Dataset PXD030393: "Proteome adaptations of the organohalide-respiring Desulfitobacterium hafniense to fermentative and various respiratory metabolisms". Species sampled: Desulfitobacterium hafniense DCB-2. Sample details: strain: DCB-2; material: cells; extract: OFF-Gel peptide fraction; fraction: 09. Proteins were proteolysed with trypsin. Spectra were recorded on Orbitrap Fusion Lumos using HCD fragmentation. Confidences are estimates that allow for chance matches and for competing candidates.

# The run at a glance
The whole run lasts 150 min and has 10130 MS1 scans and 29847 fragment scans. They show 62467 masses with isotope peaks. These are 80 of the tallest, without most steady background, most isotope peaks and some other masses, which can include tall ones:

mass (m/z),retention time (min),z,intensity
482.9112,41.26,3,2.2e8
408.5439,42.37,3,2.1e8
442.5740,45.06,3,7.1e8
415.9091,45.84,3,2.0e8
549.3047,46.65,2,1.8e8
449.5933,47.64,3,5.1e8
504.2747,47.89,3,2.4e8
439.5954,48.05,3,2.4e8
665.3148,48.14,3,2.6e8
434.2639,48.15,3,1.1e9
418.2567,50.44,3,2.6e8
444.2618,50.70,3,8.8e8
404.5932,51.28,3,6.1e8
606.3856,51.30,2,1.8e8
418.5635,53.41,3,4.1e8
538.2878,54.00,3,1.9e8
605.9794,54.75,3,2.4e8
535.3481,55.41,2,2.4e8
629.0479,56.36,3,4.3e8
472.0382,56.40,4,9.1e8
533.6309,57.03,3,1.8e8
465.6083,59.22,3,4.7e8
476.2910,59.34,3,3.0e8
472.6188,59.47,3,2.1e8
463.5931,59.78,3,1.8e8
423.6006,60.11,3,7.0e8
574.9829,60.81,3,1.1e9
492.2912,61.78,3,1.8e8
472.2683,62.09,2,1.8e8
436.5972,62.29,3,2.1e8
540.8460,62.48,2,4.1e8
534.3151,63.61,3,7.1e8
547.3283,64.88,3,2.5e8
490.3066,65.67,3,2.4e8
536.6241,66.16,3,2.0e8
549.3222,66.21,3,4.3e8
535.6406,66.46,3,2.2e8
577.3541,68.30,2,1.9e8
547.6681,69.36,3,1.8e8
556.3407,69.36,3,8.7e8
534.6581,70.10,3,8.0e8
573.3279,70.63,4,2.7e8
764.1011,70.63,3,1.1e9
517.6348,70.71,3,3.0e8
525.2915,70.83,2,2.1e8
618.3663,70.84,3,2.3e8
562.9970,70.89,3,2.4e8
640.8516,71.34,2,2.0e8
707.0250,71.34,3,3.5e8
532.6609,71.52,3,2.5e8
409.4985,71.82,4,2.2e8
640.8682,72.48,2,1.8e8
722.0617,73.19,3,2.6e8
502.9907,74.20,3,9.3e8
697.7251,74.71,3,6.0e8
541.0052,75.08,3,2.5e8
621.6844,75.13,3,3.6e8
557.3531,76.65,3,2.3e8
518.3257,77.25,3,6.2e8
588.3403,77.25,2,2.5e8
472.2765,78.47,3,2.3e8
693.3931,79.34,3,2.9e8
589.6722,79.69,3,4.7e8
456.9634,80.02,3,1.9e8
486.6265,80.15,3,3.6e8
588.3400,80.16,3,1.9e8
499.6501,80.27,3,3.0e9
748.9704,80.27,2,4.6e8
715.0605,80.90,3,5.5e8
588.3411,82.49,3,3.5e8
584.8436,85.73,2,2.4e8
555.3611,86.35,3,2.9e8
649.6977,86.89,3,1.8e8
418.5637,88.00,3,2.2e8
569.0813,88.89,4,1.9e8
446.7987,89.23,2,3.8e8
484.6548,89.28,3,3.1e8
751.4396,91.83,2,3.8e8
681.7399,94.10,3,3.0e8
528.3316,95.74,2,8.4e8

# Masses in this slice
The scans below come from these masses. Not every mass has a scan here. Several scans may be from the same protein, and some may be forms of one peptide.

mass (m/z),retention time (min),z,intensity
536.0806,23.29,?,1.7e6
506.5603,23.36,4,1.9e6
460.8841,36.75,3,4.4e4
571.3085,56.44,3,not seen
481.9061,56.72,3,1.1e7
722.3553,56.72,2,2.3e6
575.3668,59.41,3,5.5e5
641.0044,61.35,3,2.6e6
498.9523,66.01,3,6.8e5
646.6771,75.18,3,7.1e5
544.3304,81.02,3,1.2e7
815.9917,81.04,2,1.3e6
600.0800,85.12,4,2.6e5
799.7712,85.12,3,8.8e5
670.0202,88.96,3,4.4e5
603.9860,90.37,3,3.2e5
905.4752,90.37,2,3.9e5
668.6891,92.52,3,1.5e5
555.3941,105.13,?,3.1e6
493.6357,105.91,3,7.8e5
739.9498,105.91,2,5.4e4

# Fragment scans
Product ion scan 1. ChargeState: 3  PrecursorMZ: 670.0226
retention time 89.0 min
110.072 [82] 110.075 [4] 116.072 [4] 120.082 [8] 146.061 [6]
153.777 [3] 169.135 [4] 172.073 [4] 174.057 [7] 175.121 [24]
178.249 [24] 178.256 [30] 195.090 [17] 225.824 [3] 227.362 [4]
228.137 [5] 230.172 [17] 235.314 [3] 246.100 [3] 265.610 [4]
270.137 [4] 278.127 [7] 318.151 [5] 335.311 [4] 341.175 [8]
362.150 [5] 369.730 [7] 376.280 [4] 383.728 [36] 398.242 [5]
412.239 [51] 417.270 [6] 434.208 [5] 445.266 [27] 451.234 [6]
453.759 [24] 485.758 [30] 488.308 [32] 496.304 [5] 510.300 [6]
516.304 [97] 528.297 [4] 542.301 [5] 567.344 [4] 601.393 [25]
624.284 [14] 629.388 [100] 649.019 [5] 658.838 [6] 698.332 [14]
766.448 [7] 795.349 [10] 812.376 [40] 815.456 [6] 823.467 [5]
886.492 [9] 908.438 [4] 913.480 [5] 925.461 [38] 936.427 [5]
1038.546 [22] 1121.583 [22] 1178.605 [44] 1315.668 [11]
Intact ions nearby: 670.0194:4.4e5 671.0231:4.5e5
Assignment: (tmt)-TNAIHGM(ox)LLNGW(kyn)FER
Match confidence: 0.90
Source protein: Uroporphyrinogen decarboxylase (URO-D) domain-containing protein (Dhaf_1897, B8FQP8)
Assigned peaks:
110.072 immonium H
120.082 immonium F
172.073 internal NG
175.121 y1+
195.090 internal HG
228.137 internal LN
230.172 cleaved tag
318.151 internal GM(ox)L
362.150 internal NGW(kyn)
383.728 b5++
398.242 internal LLNG
412.239 b6++
417.270 a2+
434.208 y3-NH3+
445.266 b2+
451.234 y3+
485.758 b7++
488.308 a3+
516.304 b3+
542.301 b8++
601.393 a4+
624.284 y4-NH3+
629.388 b4+
698.332 y5+
766.448 b5+
795.349 y6-NH3+
812.376 y6+
823.467 b6+
908.438 y7-NH3+
925.461 y7+
1038.546 y8+
1121.583 y9-CH4SO+
1178.605 y10-CH4SO+
1315.668 y11-CH4SO+

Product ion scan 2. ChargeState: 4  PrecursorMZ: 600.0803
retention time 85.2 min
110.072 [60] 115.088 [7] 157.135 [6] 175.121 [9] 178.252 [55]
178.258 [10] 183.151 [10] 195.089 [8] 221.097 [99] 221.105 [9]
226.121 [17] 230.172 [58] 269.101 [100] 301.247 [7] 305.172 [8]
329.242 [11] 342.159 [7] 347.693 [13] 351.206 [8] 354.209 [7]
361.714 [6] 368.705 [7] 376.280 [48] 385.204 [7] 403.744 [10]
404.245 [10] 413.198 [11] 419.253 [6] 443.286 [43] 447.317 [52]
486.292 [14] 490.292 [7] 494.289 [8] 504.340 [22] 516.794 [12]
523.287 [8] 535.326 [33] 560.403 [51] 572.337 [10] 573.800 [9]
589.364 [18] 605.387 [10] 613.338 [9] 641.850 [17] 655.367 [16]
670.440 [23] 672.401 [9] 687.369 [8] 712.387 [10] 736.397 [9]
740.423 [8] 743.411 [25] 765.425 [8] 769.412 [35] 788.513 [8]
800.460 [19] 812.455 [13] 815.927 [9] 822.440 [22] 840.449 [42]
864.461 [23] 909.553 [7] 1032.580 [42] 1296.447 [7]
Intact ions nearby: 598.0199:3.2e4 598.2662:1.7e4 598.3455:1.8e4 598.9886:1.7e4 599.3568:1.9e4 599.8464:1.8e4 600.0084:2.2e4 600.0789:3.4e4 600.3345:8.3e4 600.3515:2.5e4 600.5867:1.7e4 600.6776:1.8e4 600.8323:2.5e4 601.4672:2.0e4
Assignment: (tmt)-VNPN(deam)GGAIAFGHPLGC(cam)TGAK(tmt)
Match confidence: 0.98
Source protein: Acetyl-CoA acetyltransferase (Dhaf_4531, B8FWN4)
Assigned peaks:
110.072 immonium H
230.172 cleaved tag
301.247 a1+
329.242 b1+
342.159 internal FGH
376.280 y1+
413.198 internal AFGH
443.286 b2+
447.317 y2+
504.340 y3+
516.794 y8++
605.387 y4+
655.367 b4+
687.369 y11++
712.387 b5+
765.425 y5+
769.412 b6+
812.455 a7+
822.440 y6+
840.449 b7+
1032.580 y8+

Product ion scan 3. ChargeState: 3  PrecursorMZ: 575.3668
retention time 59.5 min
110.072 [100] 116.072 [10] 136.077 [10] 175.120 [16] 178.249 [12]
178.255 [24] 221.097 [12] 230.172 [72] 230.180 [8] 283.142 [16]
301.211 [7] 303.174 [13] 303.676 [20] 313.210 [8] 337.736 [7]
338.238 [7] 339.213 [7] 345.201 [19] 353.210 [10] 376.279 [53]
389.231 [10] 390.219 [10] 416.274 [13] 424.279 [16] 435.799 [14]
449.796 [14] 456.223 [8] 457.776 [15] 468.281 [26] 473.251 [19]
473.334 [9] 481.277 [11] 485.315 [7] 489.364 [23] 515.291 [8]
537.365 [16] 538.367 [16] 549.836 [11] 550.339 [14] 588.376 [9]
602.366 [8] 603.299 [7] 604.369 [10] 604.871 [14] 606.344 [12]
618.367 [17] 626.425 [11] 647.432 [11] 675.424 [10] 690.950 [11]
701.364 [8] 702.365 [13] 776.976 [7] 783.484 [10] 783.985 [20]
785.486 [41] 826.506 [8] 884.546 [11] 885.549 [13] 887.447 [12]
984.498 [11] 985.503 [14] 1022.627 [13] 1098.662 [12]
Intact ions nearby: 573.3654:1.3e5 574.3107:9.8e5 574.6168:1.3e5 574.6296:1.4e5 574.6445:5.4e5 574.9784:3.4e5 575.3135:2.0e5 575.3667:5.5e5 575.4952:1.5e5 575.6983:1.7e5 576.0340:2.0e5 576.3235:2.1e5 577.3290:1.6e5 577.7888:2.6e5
Assignment: no reliable match

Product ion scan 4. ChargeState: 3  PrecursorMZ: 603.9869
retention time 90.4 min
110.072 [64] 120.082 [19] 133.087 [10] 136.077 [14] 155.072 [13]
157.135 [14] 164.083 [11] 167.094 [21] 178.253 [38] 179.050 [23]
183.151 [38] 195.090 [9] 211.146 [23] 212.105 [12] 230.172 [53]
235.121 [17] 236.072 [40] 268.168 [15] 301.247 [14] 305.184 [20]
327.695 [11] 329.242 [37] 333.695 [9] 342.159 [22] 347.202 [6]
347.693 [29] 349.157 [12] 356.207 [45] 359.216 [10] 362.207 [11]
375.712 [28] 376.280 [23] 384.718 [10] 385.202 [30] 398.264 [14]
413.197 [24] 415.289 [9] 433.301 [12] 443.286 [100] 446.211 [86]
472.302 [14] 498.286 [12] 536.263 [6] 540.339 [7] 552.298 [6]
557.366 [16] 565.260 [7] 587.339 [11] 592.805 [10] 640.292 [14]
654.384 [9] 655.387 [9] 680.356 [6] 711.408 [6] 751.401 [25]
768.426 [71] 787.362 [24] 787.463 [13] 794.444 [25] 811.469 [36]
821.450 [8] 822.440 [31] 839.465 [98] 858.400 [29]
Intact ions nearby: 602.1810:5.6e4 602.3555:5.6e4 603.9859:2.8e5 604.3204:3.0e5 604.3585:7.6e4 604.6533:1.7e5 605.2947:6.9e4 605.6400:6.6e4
Assignment: (tmt)-VNPNGGAIAFGHPLGC(cam)
Match confidence: 0.99
Source protein: Acetyl-CoA acetyltransferase (Dhaf_4531, B8FWN4)
Assigned peaks:
110.072 immonium H
120.082 immonium F
167.094 internal GH-CO
179.050 y1+
183.151 internal PL-CO
195.090 internal GH
211.146 internal PL
212.105 internal NP
230.172 cleaved tag
235.121 internal HP
236.072 y2+
268.168 internal PLG
301.247 a1+
329.242 b1+
342.159 internal FGH
349.157 y3+
413.197 internal AFGH
415.289 a2+
443.286 b2+
446.211 y4+
540.339 b3+
640.292 y6+
654.384 b4+
711.408 b5+
751.401 b6-NH3+
768.426 b6+
787.362 y7+
811.469 a7+
821.450 b7-H2O+
822.440 b7-NH3+
839.465 b7+
858.400 y8+

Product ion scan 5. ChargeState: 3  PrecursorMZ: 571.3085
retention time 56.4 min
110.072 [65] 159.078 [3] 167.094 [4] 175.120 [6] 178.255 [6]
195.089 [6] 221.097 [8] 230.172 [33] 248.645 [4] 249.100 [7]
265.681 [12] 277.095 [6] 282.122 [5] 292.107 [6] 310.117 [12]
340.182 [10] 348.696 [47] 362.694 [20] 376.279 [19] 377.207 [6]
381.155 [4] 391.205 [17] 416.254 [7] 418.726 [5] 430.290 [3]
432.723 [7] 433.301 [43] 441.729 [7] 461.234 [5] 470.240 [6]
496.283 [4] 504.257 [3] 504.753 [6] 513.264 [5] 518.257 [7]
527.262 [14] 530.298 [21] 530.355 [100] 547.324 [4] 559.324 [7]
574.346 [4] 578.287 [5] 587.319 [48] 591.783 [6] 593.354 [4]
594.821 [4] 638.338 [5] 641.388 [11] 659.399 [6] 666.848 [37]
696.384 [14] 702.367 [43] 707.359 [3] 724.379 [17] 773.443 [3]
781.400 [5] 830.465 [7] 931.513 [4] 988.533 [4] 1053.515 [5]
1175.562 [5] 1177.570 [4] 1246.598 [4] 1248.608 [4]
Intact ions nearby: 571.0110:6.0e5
Assignment: (tmt)-WNGHGTGNEPGK(tmt)
Match confidence: 0.99
Source protein: Ig domain protein group 2 domain protein (Dhaf_3550, B8FQA7)
Assigned peaks:
110.072 immonium H
159.078 internal GT
167.094 internal GH-CO
195.089 internal GH
230.172 cleaved tag
265.681 y3++
362.694 b4++
376.279 y1+
391.205 b5++
416.254 b1+
432.723 b6-H2O++
433.301 y2+
441.729 b6++
461.234 b7-H2O++
470.240 b7++
518.257 b8-H2O++
527.262 b8++
530.298 b2+
530.355 y3+
559.324 a3+
587.319 b3+
591.783 b9++
641.388 y4-H2O+
659.399 y4+
696.384 a4+
707.359 b4-NH3+
724.379 b4+
773.443 y5+
781.400 b5+
830.465 y6+
931.513 y7+
988.533 y8+
1053.515 b8+

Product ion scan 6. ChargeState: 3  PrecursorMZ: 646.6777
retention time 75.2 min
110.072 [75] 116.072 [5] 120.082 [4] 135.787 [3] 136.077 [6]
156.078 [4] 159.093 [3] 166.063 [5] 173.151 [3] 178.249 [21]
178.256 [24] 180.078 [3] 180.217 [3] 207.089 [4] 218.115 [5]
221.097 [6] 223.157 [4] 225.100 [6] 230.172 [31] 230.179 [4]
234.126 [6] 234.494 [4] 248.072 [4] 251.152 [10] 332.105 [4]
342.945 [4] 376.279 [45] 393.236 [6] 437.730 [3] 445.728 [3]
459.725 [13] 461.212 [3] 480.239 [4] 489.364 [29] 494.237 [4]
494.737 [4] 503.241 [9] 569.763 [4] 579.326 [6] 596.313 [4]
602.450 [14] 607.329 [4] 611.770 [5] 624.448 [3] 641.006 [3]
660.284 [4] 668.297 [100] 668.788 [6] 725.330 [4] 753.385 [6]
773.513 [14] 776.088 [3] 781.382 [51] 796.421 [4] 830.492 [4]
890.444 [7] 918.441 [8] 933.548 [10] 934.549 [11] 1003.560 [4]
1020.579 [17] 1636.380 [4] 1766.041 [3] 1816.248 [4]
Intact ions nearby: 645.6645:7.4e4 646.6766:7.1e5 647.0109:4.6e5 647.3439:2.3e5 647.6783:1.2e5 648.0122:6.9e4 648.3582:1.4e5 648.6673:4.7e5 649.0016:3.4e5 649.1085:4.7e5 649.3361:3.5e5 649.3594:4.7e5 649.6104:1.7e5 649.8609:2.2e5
Assignment: (tmt)-YC(cam)DLHSC(cam)GNLIK(tmt)
Match confidence: 0.99
Source protein: Uroporphyrinogen decarboxylase (URO-D) domain-containing protein (Dhaf_1897, B8FQP8)
Assigned peaks:
110.072 immonium H
136.077 immonium Y
207.089 internal HS-H2O
223.157 internal LH-CO
225.100 internal HS
230.172 cleaved tag
248.072 internal SC(cam)
251.152 internal LH
332.105 internal C(cam)GN
376.279 y1+
393.236 b1+
459.725 b5++
489.364 y2+
494.237 b6-H2O++
494.737 b6-H2O++ iso1
503.241 b6++
579.326 y8++
602.450 y3+
611.770 b8++
641.006 prec-NH3+++
668.297 b3+
668.788 b9++
725.330 b10++
753.385 a4+
773.513 y5+
781.382 b4+
890.444 a5+
918.441 b5+
933.548 y6+
934.549 y6+ iso1
1003.560 y7-NH3+
1020.579 y7+

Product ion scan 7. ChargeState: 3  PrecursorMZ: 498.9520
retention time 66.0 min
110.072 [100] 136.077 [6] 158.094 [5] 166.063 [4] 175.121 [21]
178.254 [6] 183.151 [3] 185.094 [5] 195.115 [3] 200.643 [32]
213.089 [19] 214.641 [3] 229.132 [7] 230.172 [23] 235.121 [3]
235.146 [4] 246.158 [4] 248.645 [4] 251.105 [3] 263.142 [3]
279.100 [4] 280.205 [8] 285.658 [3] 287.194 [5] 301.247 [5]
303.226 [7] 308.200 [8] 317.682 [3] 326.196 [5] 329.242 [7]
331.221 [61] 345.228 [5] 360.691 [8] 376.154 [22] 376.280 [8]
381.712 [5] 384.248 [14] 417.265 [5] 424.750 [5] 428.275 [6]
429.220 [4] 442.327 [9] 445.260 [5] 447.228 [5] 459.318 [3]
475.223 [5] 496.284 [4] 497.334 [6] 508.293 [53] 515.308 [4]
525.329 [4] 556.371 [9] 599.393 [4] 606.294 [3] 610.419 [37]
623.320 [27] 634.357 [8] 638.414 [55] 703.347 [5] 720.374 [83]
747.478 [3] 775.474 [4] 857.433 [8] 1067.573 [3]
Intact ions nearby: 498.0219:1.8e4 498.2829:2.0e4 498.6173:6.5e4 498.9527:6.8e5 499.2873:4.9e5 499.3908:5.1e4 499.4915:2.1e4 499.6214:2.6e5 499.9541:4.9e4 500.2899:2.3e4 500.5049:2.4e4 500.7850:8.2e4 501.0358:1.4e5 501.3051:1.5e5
Assignment: (tmt)-TPPIHPDYVAR
Match confidence: 0.99
Source protein: Uroporphyrinogen decarboxylase (URO-D) domain-containing protein (Dhaf_1897, B8FQP8)
Assigned peaks:
110.072 immonium H
136.077 immonium Y
158.094 y1-NH3+
175.121 y1+
185.094 internal PD-CO
195.115 internal PP
213.089 internal PD
229.132 y2-NH3+
230.172 cleaved tag
235.121 internal HP
235.146 internal YV-CO
246.158 y2+
251.105 internal DY-CO
263.142 internal YV
279.100 internal DY
303.226 a1+
308.200 internal PPI
331.221 b1+
345.228 y3+
360.691 y6++
376.154 internal PDY
428.275 b2+
429.220 y7++
445.260 internal PPIH
475.223 internal PDYV
497.334 a3+
508.293 y4+
525.329 b3+
606.294 y5-NH3+
610.419 a4+
623.320 y5+
638.414 b4+
703.347 y6-NH3+
720.374 y6+
747.478 a5+
775.474 b5+
857.433 y7+
1067.573 y9+

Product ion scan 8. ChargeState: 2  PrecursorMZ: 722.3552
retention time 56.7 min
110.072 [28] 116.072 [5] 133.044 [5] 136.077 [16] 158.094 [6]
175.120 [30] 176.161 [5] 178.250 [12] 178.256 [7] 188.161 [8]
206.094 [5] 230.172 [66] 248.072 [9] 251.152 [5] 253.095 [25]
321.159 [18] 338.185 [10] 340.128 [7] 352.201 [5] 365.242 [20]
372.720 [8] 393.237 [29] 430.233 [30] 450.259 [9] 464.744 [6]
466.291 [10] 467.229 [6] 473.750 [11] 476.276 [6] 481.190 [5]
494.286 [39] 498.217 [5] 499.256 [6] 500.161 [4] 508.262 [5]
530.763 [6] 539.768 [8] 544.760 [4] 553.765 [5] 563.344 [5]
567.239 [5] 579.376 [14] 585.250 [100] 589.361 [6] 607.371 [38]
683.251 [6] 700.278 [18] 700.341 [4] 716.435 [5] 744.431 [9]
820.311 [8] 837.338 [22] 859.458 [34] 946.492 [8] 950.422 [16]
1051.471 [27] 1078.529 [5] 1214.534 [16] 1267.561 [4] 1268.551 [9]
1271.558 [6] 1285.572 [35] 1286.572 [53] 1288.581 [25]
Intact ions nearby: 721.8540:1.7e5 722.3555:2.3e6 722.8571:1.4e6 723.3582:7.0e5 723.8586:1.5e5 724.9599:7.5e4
Assignment: (tmt)-YTLHDSC(cam)YR
Match confidence: 0.99
Source protein: Hydrogenase (NiFe) small subunit HydA (Dhaf_3271, B8G2D9)
Assigned peaks:
110.072 immonium H
133.044 immonium C(cam)
136.077 immonium Y
158.094 y1-NH3+
175.120 y1+
230.172 cleaved tag
248.072 internal SC(cam)
251.152 internal LH
253.095 internal HD
321.159 y2-NH3+
338.185 y2+
340.128 internal HDS
352.201 internal TLH
365.242 a1+
372.720 b4++
393.237 b1+
430.233 b5++
464.744 b6-H2O++
466.291 a2+
467.229 internal TLHD
473.750 b6++
476.276 b2-H2O+
481.190 y3-NH3+
494.286 b2+
498.217 y3+
500.161 internal HDSC(cam)
544.760 b7-H2O++
553.765 b7++
567.239 y4-H2O+
579.376 a3+
585.250 y4+
589.361 b3-H2O+
607.371 b3+
683.251 y5-NH3+
700.278 y5+
716.435 a4+
744.431 b4+
820.311 y6-NH3+
837.338 y6+
859.458 b5+
946.492 b6+
950.422 y7+
1051.471 y8+

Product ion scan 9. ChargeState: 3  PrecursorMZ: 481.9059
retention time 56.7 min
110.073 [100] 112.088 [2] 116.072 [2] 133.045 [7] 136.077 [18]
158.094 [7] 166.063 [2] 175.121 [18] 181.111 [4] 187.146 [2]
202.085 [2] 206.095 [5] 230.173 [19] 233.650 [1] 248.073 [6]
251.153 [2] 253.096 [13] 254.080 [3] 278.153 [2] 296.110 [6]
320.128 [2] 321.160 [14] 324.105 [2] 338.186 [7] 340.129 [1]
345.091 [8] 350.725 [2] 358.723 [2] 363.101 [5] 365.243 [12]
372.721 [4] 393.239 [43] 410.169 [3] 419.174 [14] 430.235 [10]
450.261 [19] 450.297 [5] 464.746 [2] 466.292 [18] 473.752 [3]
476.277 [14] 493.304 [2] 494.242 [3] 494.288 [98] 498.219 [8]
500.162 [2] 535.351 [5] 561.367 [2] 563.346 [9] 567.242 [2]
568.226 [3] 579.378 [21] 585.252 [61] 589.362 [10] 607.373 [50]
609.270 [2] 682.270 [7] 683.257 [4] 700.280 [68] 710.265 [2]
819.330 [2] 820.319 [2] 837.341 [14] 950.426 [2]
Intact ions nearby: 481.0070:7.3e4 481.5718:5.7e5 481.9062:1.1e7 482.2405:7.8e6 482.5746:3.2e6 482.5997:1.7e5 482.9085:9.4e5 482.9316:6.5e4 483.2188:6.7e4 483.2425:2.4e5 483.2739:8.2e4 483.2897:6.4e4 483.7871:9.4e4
Same neutral mass as scan 8, in a different charge state and at about the same time. Recurring here: that scan's b6++, y1+, y2+, y3+, y4+, y5+, y6+ and y7+.
Assignment: (tmt)-YTLHDSC(cam)YR
Match confidence: 0.99
Source protein: Hydrogenase (NiFe) small subunit HydA (Dhaf_3271, B8G2D9)
Assigned peaks:
110.073 immonium H
112.088 immonium R-NH3
133.045 immonium C(cam)
136.077 immonium Y
158.094 y1-NH3+
175.121 y1+
230.173 cleaved tag
248.073 internal SC(cam)
251.153 internal LH
253.096 internal HD
296.110 internal C(cam)Y-CO
321.160 y2-NH3+
324.105 internal C(cam)Y
338.186 y2+
340.129 internal HDS
345.091 internal DSC(cam)-H2O
363.101 internal DSC(cam)
365.243 a1+
372.721 b4++
393.239 b1+
410.169 y6-H2O++
419.174 y6++
430.235 b5++
464.746 b6-H2O++
466.292 a2+
473.752 b6++
476.277 b2-H2O+
494.288 b2+
498.219 y3+
500.162 internal HDSC(cam)
567.242 y4-H2O+
568.226 y4-NH3+
579.378 a3+
585.252 y4+
589.362 b3-H2O+
607.373 b3+
682.270 y5-H2O+
683.257 y5-NH3+
700.280 y5+
819.330 y6-H2O+
820.319 y6-NH3+
837.341 y6+
950.426 y7+

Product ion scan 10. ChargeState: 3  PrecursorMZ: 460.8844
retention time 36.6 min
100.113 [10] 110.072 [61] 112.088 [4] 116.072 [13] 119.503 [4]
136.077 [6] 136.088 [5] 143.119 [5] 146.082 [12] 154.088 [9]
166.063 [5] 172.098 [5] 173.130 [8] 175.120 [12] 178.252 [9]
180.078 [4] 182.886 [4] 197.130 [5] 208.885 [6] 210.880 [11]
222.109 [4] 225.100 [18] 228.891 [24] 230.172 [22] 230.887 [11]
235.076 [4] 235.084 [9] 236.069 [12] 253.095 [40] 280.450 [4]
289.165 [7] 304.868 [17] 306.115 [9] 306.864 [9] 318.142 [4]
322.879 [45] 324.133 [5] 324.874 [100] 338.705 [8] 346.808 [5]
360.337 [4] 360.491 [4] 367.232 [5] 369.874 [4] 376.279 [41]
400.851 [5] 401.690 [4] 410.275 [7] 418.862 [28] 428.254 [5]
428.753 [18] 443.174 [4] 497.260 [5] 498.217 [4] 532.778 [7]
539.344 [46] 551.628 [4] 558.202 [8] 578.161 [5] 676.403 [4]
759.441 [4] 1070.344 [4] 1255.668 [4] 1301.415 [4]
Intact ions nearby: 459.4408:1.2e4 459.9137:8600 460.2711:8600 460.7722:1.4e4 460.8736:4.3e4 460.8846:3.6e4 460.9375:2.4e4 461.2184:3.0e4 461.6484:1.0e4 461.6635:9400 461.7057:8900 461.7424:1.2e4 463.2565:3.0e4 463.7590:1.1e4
Assignment: no reliable match

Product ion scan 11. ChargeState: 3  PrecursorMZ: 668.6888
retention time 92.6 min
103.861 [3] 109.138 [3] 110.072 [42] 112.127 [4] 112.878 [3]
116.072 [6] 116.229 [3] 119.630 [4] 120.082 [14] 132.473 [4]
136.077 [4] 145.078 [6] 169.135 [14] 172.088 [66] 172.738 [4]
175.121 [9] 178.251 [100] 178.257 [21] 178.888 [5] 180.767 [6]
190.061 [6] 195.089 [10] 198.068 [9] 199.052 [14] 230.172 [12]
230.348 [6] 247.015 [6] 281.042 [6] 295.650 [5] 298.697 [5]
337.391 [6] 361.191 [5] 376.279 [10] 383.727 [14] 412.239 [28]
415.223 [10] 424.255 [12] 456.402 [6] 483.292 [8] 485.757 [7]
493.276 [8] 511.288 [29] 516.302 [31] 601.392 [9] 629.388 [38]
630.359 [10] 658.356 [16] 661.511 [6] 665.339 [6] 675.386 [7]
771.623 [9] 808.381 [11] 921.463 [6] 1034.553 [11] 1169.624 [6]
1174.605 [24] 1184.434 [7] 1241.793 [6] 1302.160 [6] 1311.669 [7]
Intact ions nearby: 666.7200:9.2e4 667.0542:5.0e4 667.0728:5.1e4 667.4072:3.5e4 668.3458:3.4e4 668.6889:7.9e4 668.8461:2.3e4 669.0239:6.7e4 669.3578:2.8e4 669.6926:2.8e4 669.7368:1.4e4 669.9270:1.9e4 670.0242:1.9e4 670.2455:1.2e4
Against scan 1, this peptide measures about 4.00 Da lighter. Shared peaks include that scan's b3+, b4+, b5++, b6++, b7++ and y1+. Shifted by that mass: scan 1's y6+ to 808.381, y7+ to 921.463, y8+ to 1034.553.
Assignment: (tmt)-TNAIHGM(ox)LLNGWFER
Match confidence: 0.99
Source protein: Uroporphyrinogen decarboxylase (URO-D) domain-containing protein (Dhaf_1897, B8FQP8)
Assigned peaks:
110.072 immonium H
120.082 immonium F
175.121 y1+
230.172 cleaved tag
383.727 b5++
412.239 b6++
485.757 b7++
516.302 b3+
601.392 a4+
629.388 b4+
808.381 y6+
921.463 y7+
1034.553 y8+
1174.605 y10-CH4SO+
1311.669 y11-CH4SO+

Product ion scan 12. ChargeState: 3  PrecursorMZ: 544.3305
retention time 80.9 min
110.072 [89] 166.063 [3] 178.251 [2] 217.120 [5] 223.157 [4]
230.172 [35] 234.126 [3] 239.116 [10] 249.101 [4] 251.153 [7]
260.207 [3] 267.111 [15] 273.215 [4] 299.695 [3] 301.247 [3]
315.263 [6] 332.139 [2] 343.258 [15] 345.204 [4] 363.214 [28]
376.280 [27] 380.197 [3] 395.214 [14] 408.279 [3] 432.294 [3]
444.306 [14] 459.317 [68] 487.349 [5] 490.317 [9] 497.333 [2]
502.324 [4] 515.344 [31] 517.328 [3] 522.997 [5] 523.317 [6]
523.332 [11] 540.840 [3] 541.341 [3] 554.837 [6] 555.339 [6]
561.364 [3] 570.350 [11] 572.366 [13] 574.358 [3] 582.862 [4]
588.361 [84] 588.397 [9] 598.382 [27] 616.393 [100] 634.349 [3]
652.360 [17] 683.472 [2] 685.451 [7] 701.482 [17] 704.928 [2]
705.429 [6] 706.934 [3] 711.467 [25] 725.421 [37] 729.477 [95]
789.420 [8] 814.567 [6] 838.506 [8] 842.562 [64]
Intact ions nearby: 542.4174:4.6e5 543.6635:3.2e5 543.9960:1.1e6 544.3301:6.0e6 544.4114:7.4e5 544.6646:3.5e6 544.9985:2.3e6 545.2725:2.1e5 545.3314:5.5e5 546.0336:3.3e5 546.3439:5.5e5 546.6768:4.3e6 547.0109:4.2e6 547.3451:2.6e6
Assignment: (tmt)-LTATLLHEM(ox)K(tmt)
Match confidence: 0.99
Source protein: Acetyl-CoA acetyltransferase (Dhaf_4531, B8FWN4)
Assigned peaks:
110.072 immonium H
223.157 internal LH-CO
230.172 cleaved tag
239.116 internal HE-CO
249.101 internal HE-H2O
251.153 internal LH
267.111 internal HE
315.263 a1+
343.258 b1+
363.214 y4-CH4SO++
376.280 y1+
380.197 internal LHE
395.214 y4++
444.306 b2+
459.317 y2-CH4SO+
487.349 a3+
490.317 b7++
497.333 b3-H2O+
515.344 b3+
522.997 prec-CH4SO+++
523.317 y2+
554.837 b8++
555.339 b8++ iso1
588.361 y3-CH4SO+
588.397 a4+
598.382 b4-H2O+
616.393 b4+
634.349 y3-H2O+
652.360 y3+
701.482 a5+
711.467 b5-H2O+
725.421 y4-CH4SO+
729.477 b5+
789.420 y4+
814.567 a6+
838.506 y5-CH4SO+
842.562 b6+

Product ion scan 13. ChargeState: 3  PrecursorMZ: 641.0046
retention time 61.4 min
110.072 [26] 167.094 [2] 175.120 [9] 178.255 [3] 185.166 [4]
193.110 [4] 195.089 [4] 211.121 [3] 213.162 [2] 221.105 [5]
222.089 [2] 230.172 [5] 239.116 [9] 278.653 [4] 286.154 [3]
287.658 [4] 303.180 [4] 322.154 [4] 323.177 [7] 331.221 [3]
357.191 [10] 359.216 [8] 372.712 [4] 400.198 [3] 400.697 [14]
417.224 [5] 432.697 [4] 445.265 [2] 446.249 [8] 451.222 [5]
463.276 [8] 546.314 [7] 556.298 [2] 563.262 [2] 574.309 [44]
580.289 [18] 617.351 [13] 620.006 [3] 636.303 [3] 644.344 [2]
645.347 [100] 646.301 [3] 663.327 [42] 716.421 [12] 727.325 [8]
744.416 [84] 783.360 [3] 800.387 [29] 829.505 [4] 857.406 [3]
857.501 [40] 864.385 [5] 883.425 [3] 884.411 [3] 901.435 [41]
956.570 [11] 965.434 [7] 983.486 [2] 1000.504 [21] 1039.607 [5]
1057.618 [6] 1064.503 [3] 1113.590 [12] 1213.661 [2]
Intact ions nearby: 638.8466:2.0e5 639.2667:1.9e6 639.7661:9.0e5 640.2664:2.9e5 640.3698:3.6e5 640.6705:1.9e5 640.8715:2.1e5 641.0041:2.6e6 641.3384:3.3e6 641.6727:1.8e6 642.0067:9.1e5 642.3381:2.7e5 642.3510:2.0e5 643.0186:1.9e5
Assignment: (tmt)-ESQAVLVTHM(ox)YNQR
Match confidence: 0.99
Source protein: Flagellar hook-associated protein 1 (flgK, B8FTW0)
Assigned peaks:
110.072 immonium H
175.120 y1+
185.166 internal VL-CO
211.121 internal TH-CO
213.162 internal VL
221.105 internal TH-H2O
230.172 cleaved tag
239.116 internal TH
286.154 y2-NH3+
303.180 y2+
331.221 a1+
359.216 b1+
400.198 y3-NH3+
400.697 y6-CH4SO++
417.224 y3+
432.697 y6++
446.249 b2+
546.314 a3+
556.298 b3-H2O+
563.262 y4-NH3+
574.309 b3+
580.289 y4+
617.351 a4+
645.347 b4+
663.327 y5-CH4SO+
716.421 a5+
727.325 y5+
744.416 b5+
800.387 y6-CH4SO+
829.505 a6+
857.501 b6+
864.385 y6+
901.435 y7-CH4SO+
956.570 b7+
965.434 y7+
1000.504 y8-CH4SO+
1039.607 b8-H2O+
1057.618 b8+
1064.503 y8+
1113.590 y9-CH4SO+

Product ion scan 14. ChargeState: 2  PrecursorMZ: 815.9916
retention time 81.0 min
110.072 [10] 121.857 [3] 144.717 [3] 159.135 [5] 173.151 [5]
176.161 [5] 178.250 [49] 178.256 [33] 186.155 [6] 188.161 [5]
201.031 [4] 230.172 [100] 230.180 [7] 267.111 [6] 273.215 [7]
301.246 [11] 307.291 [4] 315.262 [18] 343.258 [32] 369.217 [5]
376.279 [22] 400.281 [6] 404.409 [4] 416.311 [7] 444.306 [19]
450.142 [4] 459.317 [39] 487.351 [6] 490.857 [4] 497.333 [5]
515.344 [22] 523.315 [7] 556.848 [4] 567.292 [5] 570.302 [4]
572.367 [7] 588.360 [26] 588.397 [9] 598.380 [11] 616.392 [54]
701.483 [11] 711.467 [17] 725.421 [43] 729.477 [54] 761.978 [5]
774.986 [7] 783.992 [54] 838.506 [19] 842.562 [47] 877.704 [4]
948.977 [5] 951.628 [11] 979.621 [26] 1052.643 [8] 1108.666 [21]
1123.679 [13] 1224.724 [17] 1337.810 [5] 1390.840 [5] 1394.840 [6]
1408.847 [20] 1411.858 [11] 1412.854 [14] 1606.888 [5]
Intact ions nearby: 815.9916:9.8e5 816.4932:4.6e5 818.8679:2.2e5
Same neutral mass as scan 12, in a different charge state and at about the same time. Shared peaks include that scan's b1+, b2+, b3+, b4+, b5+, b6+, y1+ and y2+.
Assignment: (tmt)-LTATLLHEM(ox)K(tmt)
Match confidence: 0.99
Source protein: Acetyl-CoA acetyltransferase (Dhaf_4531, B8FWN4)
Assigned peaks:
110.072 immonium H
230.172 cleaved tag
315.262 a1+
343.258 b1+
376.279 y1+
416.311 a2+
444.306 b2+
459.317 y2-CH4SO+
487.351 a3+
497.333 b3-H2O+
515.344 b3+
523.315 y2+
588.360 y3-CH4SO+
588.397 a4+
598.380 b4-H2O+
616.392 b4+
701.483 a5+
711.467 b5-H2O+
725.421 y4-CH4SO+
729.477 b5+
783.992 prec-CH4SO++
838.506 y5-CH4SO+
842.562 b6+
951.628 a7+
979.621 b7+
1052.643 y7-CH4SO+
1108.666 b8+
1123.679 y8-CH4SO+
1224.724 y9-CH4SO+

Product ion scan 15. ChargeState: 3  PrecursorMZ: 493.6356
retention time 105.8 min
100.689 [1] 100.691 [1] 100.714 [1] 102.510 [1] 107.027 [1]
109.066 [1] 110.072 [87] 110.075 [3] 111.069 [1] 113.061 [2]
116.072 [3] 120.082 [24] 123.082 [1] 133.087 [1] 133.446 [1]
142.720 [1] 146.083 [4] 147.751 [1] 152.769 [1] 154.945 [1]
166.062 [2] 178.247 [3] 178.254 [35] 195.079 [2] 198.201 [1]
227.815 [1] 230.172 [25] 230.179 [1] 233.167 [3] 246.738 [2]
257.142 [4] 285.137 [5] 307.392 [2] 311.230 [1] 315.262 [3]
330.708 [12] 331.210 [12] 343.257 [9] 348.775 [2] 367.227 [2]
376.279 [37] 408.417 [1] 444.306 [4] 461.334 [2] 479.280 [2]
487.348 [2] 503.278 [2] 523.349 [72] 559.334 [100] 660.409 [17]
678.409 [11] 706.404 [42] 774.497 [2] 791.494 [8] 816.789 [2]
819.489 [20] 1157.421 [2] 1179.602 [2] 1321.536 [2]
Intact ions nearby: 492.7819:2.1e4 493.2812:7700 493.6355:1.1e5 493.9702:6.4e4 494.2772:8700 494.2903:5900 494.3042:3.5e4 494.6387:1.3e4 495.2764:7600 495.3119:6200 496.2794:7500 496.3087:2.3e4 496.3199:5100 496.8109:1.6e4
Assignment: (tmt)-LTDFLHFK(tmt)
Match confidence: 0.99
Source protein: Uroporphyrinogen decarboxylase (URO-D) domain-containing protein (Dhaf_1897, B8FQP8)
Assigned peaks:
110.072 immonium H
120.082 immonium F
230.172 cleaved tag
257.142 internal HF-CO
285.137 internal HF
315.262 a1+
330.708 y3++
343.257 b1+
376.279 y1+
444.306 b2+
523.349 y2+
559.334 b3+
660.409 y3+
678.409 a4+
706.404 b4+
791.494 a5+
819.489 b5+

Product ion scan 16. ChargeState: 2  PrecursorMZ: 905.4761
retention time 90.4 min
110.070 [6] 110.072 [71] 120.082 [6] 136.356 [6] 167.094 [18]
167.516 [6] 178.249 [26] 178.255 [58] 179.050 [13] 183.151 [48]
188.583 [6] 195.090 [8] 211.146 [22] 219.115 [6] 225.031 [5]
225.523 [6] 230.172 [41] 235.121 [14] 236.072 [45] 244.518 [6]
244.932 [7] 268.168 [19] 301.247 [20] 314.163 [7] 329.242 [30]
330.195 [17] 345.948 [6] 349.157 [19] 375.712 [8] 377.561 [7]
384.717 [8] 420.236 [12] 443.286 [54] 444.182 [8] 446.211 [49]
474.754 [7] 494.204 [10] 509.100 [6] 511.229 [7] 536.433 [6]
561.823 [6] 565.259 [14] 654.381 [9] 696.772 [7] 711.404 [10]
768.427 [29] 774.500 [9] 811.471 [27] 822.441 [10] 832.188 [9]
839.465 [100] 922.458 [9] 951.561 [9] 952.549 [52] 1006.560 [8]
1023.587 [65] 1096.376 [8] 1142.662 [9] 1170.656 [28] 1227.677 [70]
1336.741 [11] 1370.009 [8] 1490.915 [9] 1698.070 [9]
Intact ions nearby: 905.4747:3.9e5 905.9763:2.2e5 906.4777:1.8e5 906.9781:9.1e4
The same neutral mass as scan 4, at another charge and at about the same time. The peaks in common include scan 4's b4+, b5+, b6+, b7+, y1+, y2+, y3+ and y4+.
Assignment: (tmt)-VNPNGGAIAFGHPLGC(cam)
Match confidence: 0.99
Source protein: Acetyl-CoA acetyltransferase (Dhaf_4531, B8FWN4)
Assigned peaks:
110.072 immonium H
120.082 immonium F
167.094 internal GH-CO
179.050 y1+
183.151 internal PL-CO
195.090 internal GH
211.146 internal PL
219.115 internal AF
230.172 cleaved tag
235.121 internal HP
236.072 y2+
268.168 internal PLG
301.247 a1+
329.242 b1+
349.157 y3+
443.286 b2+
446.211 y4+
654.381 b4+
711.404 b5+
768.427 b6+
811.471 a7+
822.441 b7-NH3+
839.465 b7+
952.549 b8+
1006.560 b9-NH3+
1023.587 b9+
1142.662 a10+
1170.656 b10+
1227.677 b11+

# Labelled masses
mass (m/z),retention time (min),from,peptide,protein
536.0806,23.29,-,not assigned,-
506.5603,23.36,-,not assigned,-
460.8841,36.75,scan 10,not assigned,-
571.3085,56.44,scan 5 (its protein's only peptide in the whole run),(tmt)-WNGHGTGNEPGK(tmt),Ig domain protein group 2 domain protein (B8FQA7) (rests on one peptide)
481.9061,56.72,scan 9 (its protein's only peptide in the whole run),(tmt)-YTLHDSC(cam)YR,Hydrogenase (NiFe) small subunit HydA (B8G2D9) (rests on one peptide)
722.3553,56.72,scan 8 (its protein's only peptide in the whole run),(tmt)-YTLHDSC(cam)YR,Hydrogenase (NiFe) small subunit HydA (B8G2D9) (rests on one peptide)
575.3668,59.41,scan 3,not assigned,-
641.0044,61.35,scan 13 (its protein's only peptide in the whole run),(tmt)-ESQAVLVTHM(ox)YNQR,flgK (rests on one peptide)
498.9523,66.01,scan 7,(tmt)-TPPIHPDYVAR,Uroporphyrinogen decarboxylase (URO-D) domain-containing protein (B8FQP8)
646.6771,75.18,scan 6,(tmt)-YC(cam)DLHSC(cam)GNLIK(tmt),Uroporphyrinogen decarboxylase (URO-D) domain-containing protein (B8FQP8)
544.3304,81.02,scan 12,(tmt)-LTATLLHEM(ox)K(tmt),Acetyl-CoA acetyltransferase (B8FWN4)
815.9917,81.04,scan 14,(tmt)-LTATLLHEM(ox)K(tmt),Acetyl-CoA acetyltransferase (B8FWN4)
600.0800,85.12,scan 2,(tmt)-VNPN(deam)GGAIAFGHPLGC(cam)TGAK(tmt),Acetyl-CoA acetyltransferase (B8FWN4)
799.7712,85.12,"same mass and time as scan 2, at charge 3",(tmt)-VNPN(deam)GGAIAFGHPLGC(cam)TGAK(tmt),Acetyl-CoA acetyltransferase (B8FWN4)
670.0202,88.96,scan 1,(tmt)-TNAIHGM(ox)LLNGW(kyn)FER,Uroporphyrinogen decarboxylase (URO-D) domain-containing protein (B8FQP8)
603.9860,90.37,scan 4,(tmt)-VNPNGGAIAFGHPLGC(cam),Acetyl-CoA acetyltransferase (B8FWN4)
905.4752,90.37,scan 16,(tmt)-VNPNGGAIAFGHPLGC(cam),Acetyl-CoA acetyltransferase (B8FWN4)
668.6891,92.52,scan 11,(tmt)-TNAIHGM(ox)LLNGWFER,Uroporphyrinogen decarboxylase (URO-D) domain-containing protein (B8FQP8)
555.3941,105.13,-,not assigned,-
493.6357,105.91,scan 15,(tmt)-LTDFLHFK(tmt),Uroporphyrinogen decarboxylase (URO-D) domain-containing protein (B8FQP8)
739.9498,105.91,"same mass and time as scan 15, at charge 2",(tmt)-LTDFLHFK(tmt),Uroporphyrinogen decarboxylase (URO-D) domain-containing protein (B8FQP8)

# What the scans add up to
- Scans 1, 6, 7, 11 and 15: 4 peptides of Uroporphyrinogen decarboxylase (URO-D) domain-containing protein (Dhaf_1897, B8FQP8). These scans cover residues 63-73, 151-165, 246-253 and 256-267 of its 368 residues.
- Scans 2, 4, 12, 14 and 16: 3 peptides of Acetyl-CoA acetyltransferase (Dhaf_4531, B8FWN4). These scans cover residues 329-358 of its 384 residues.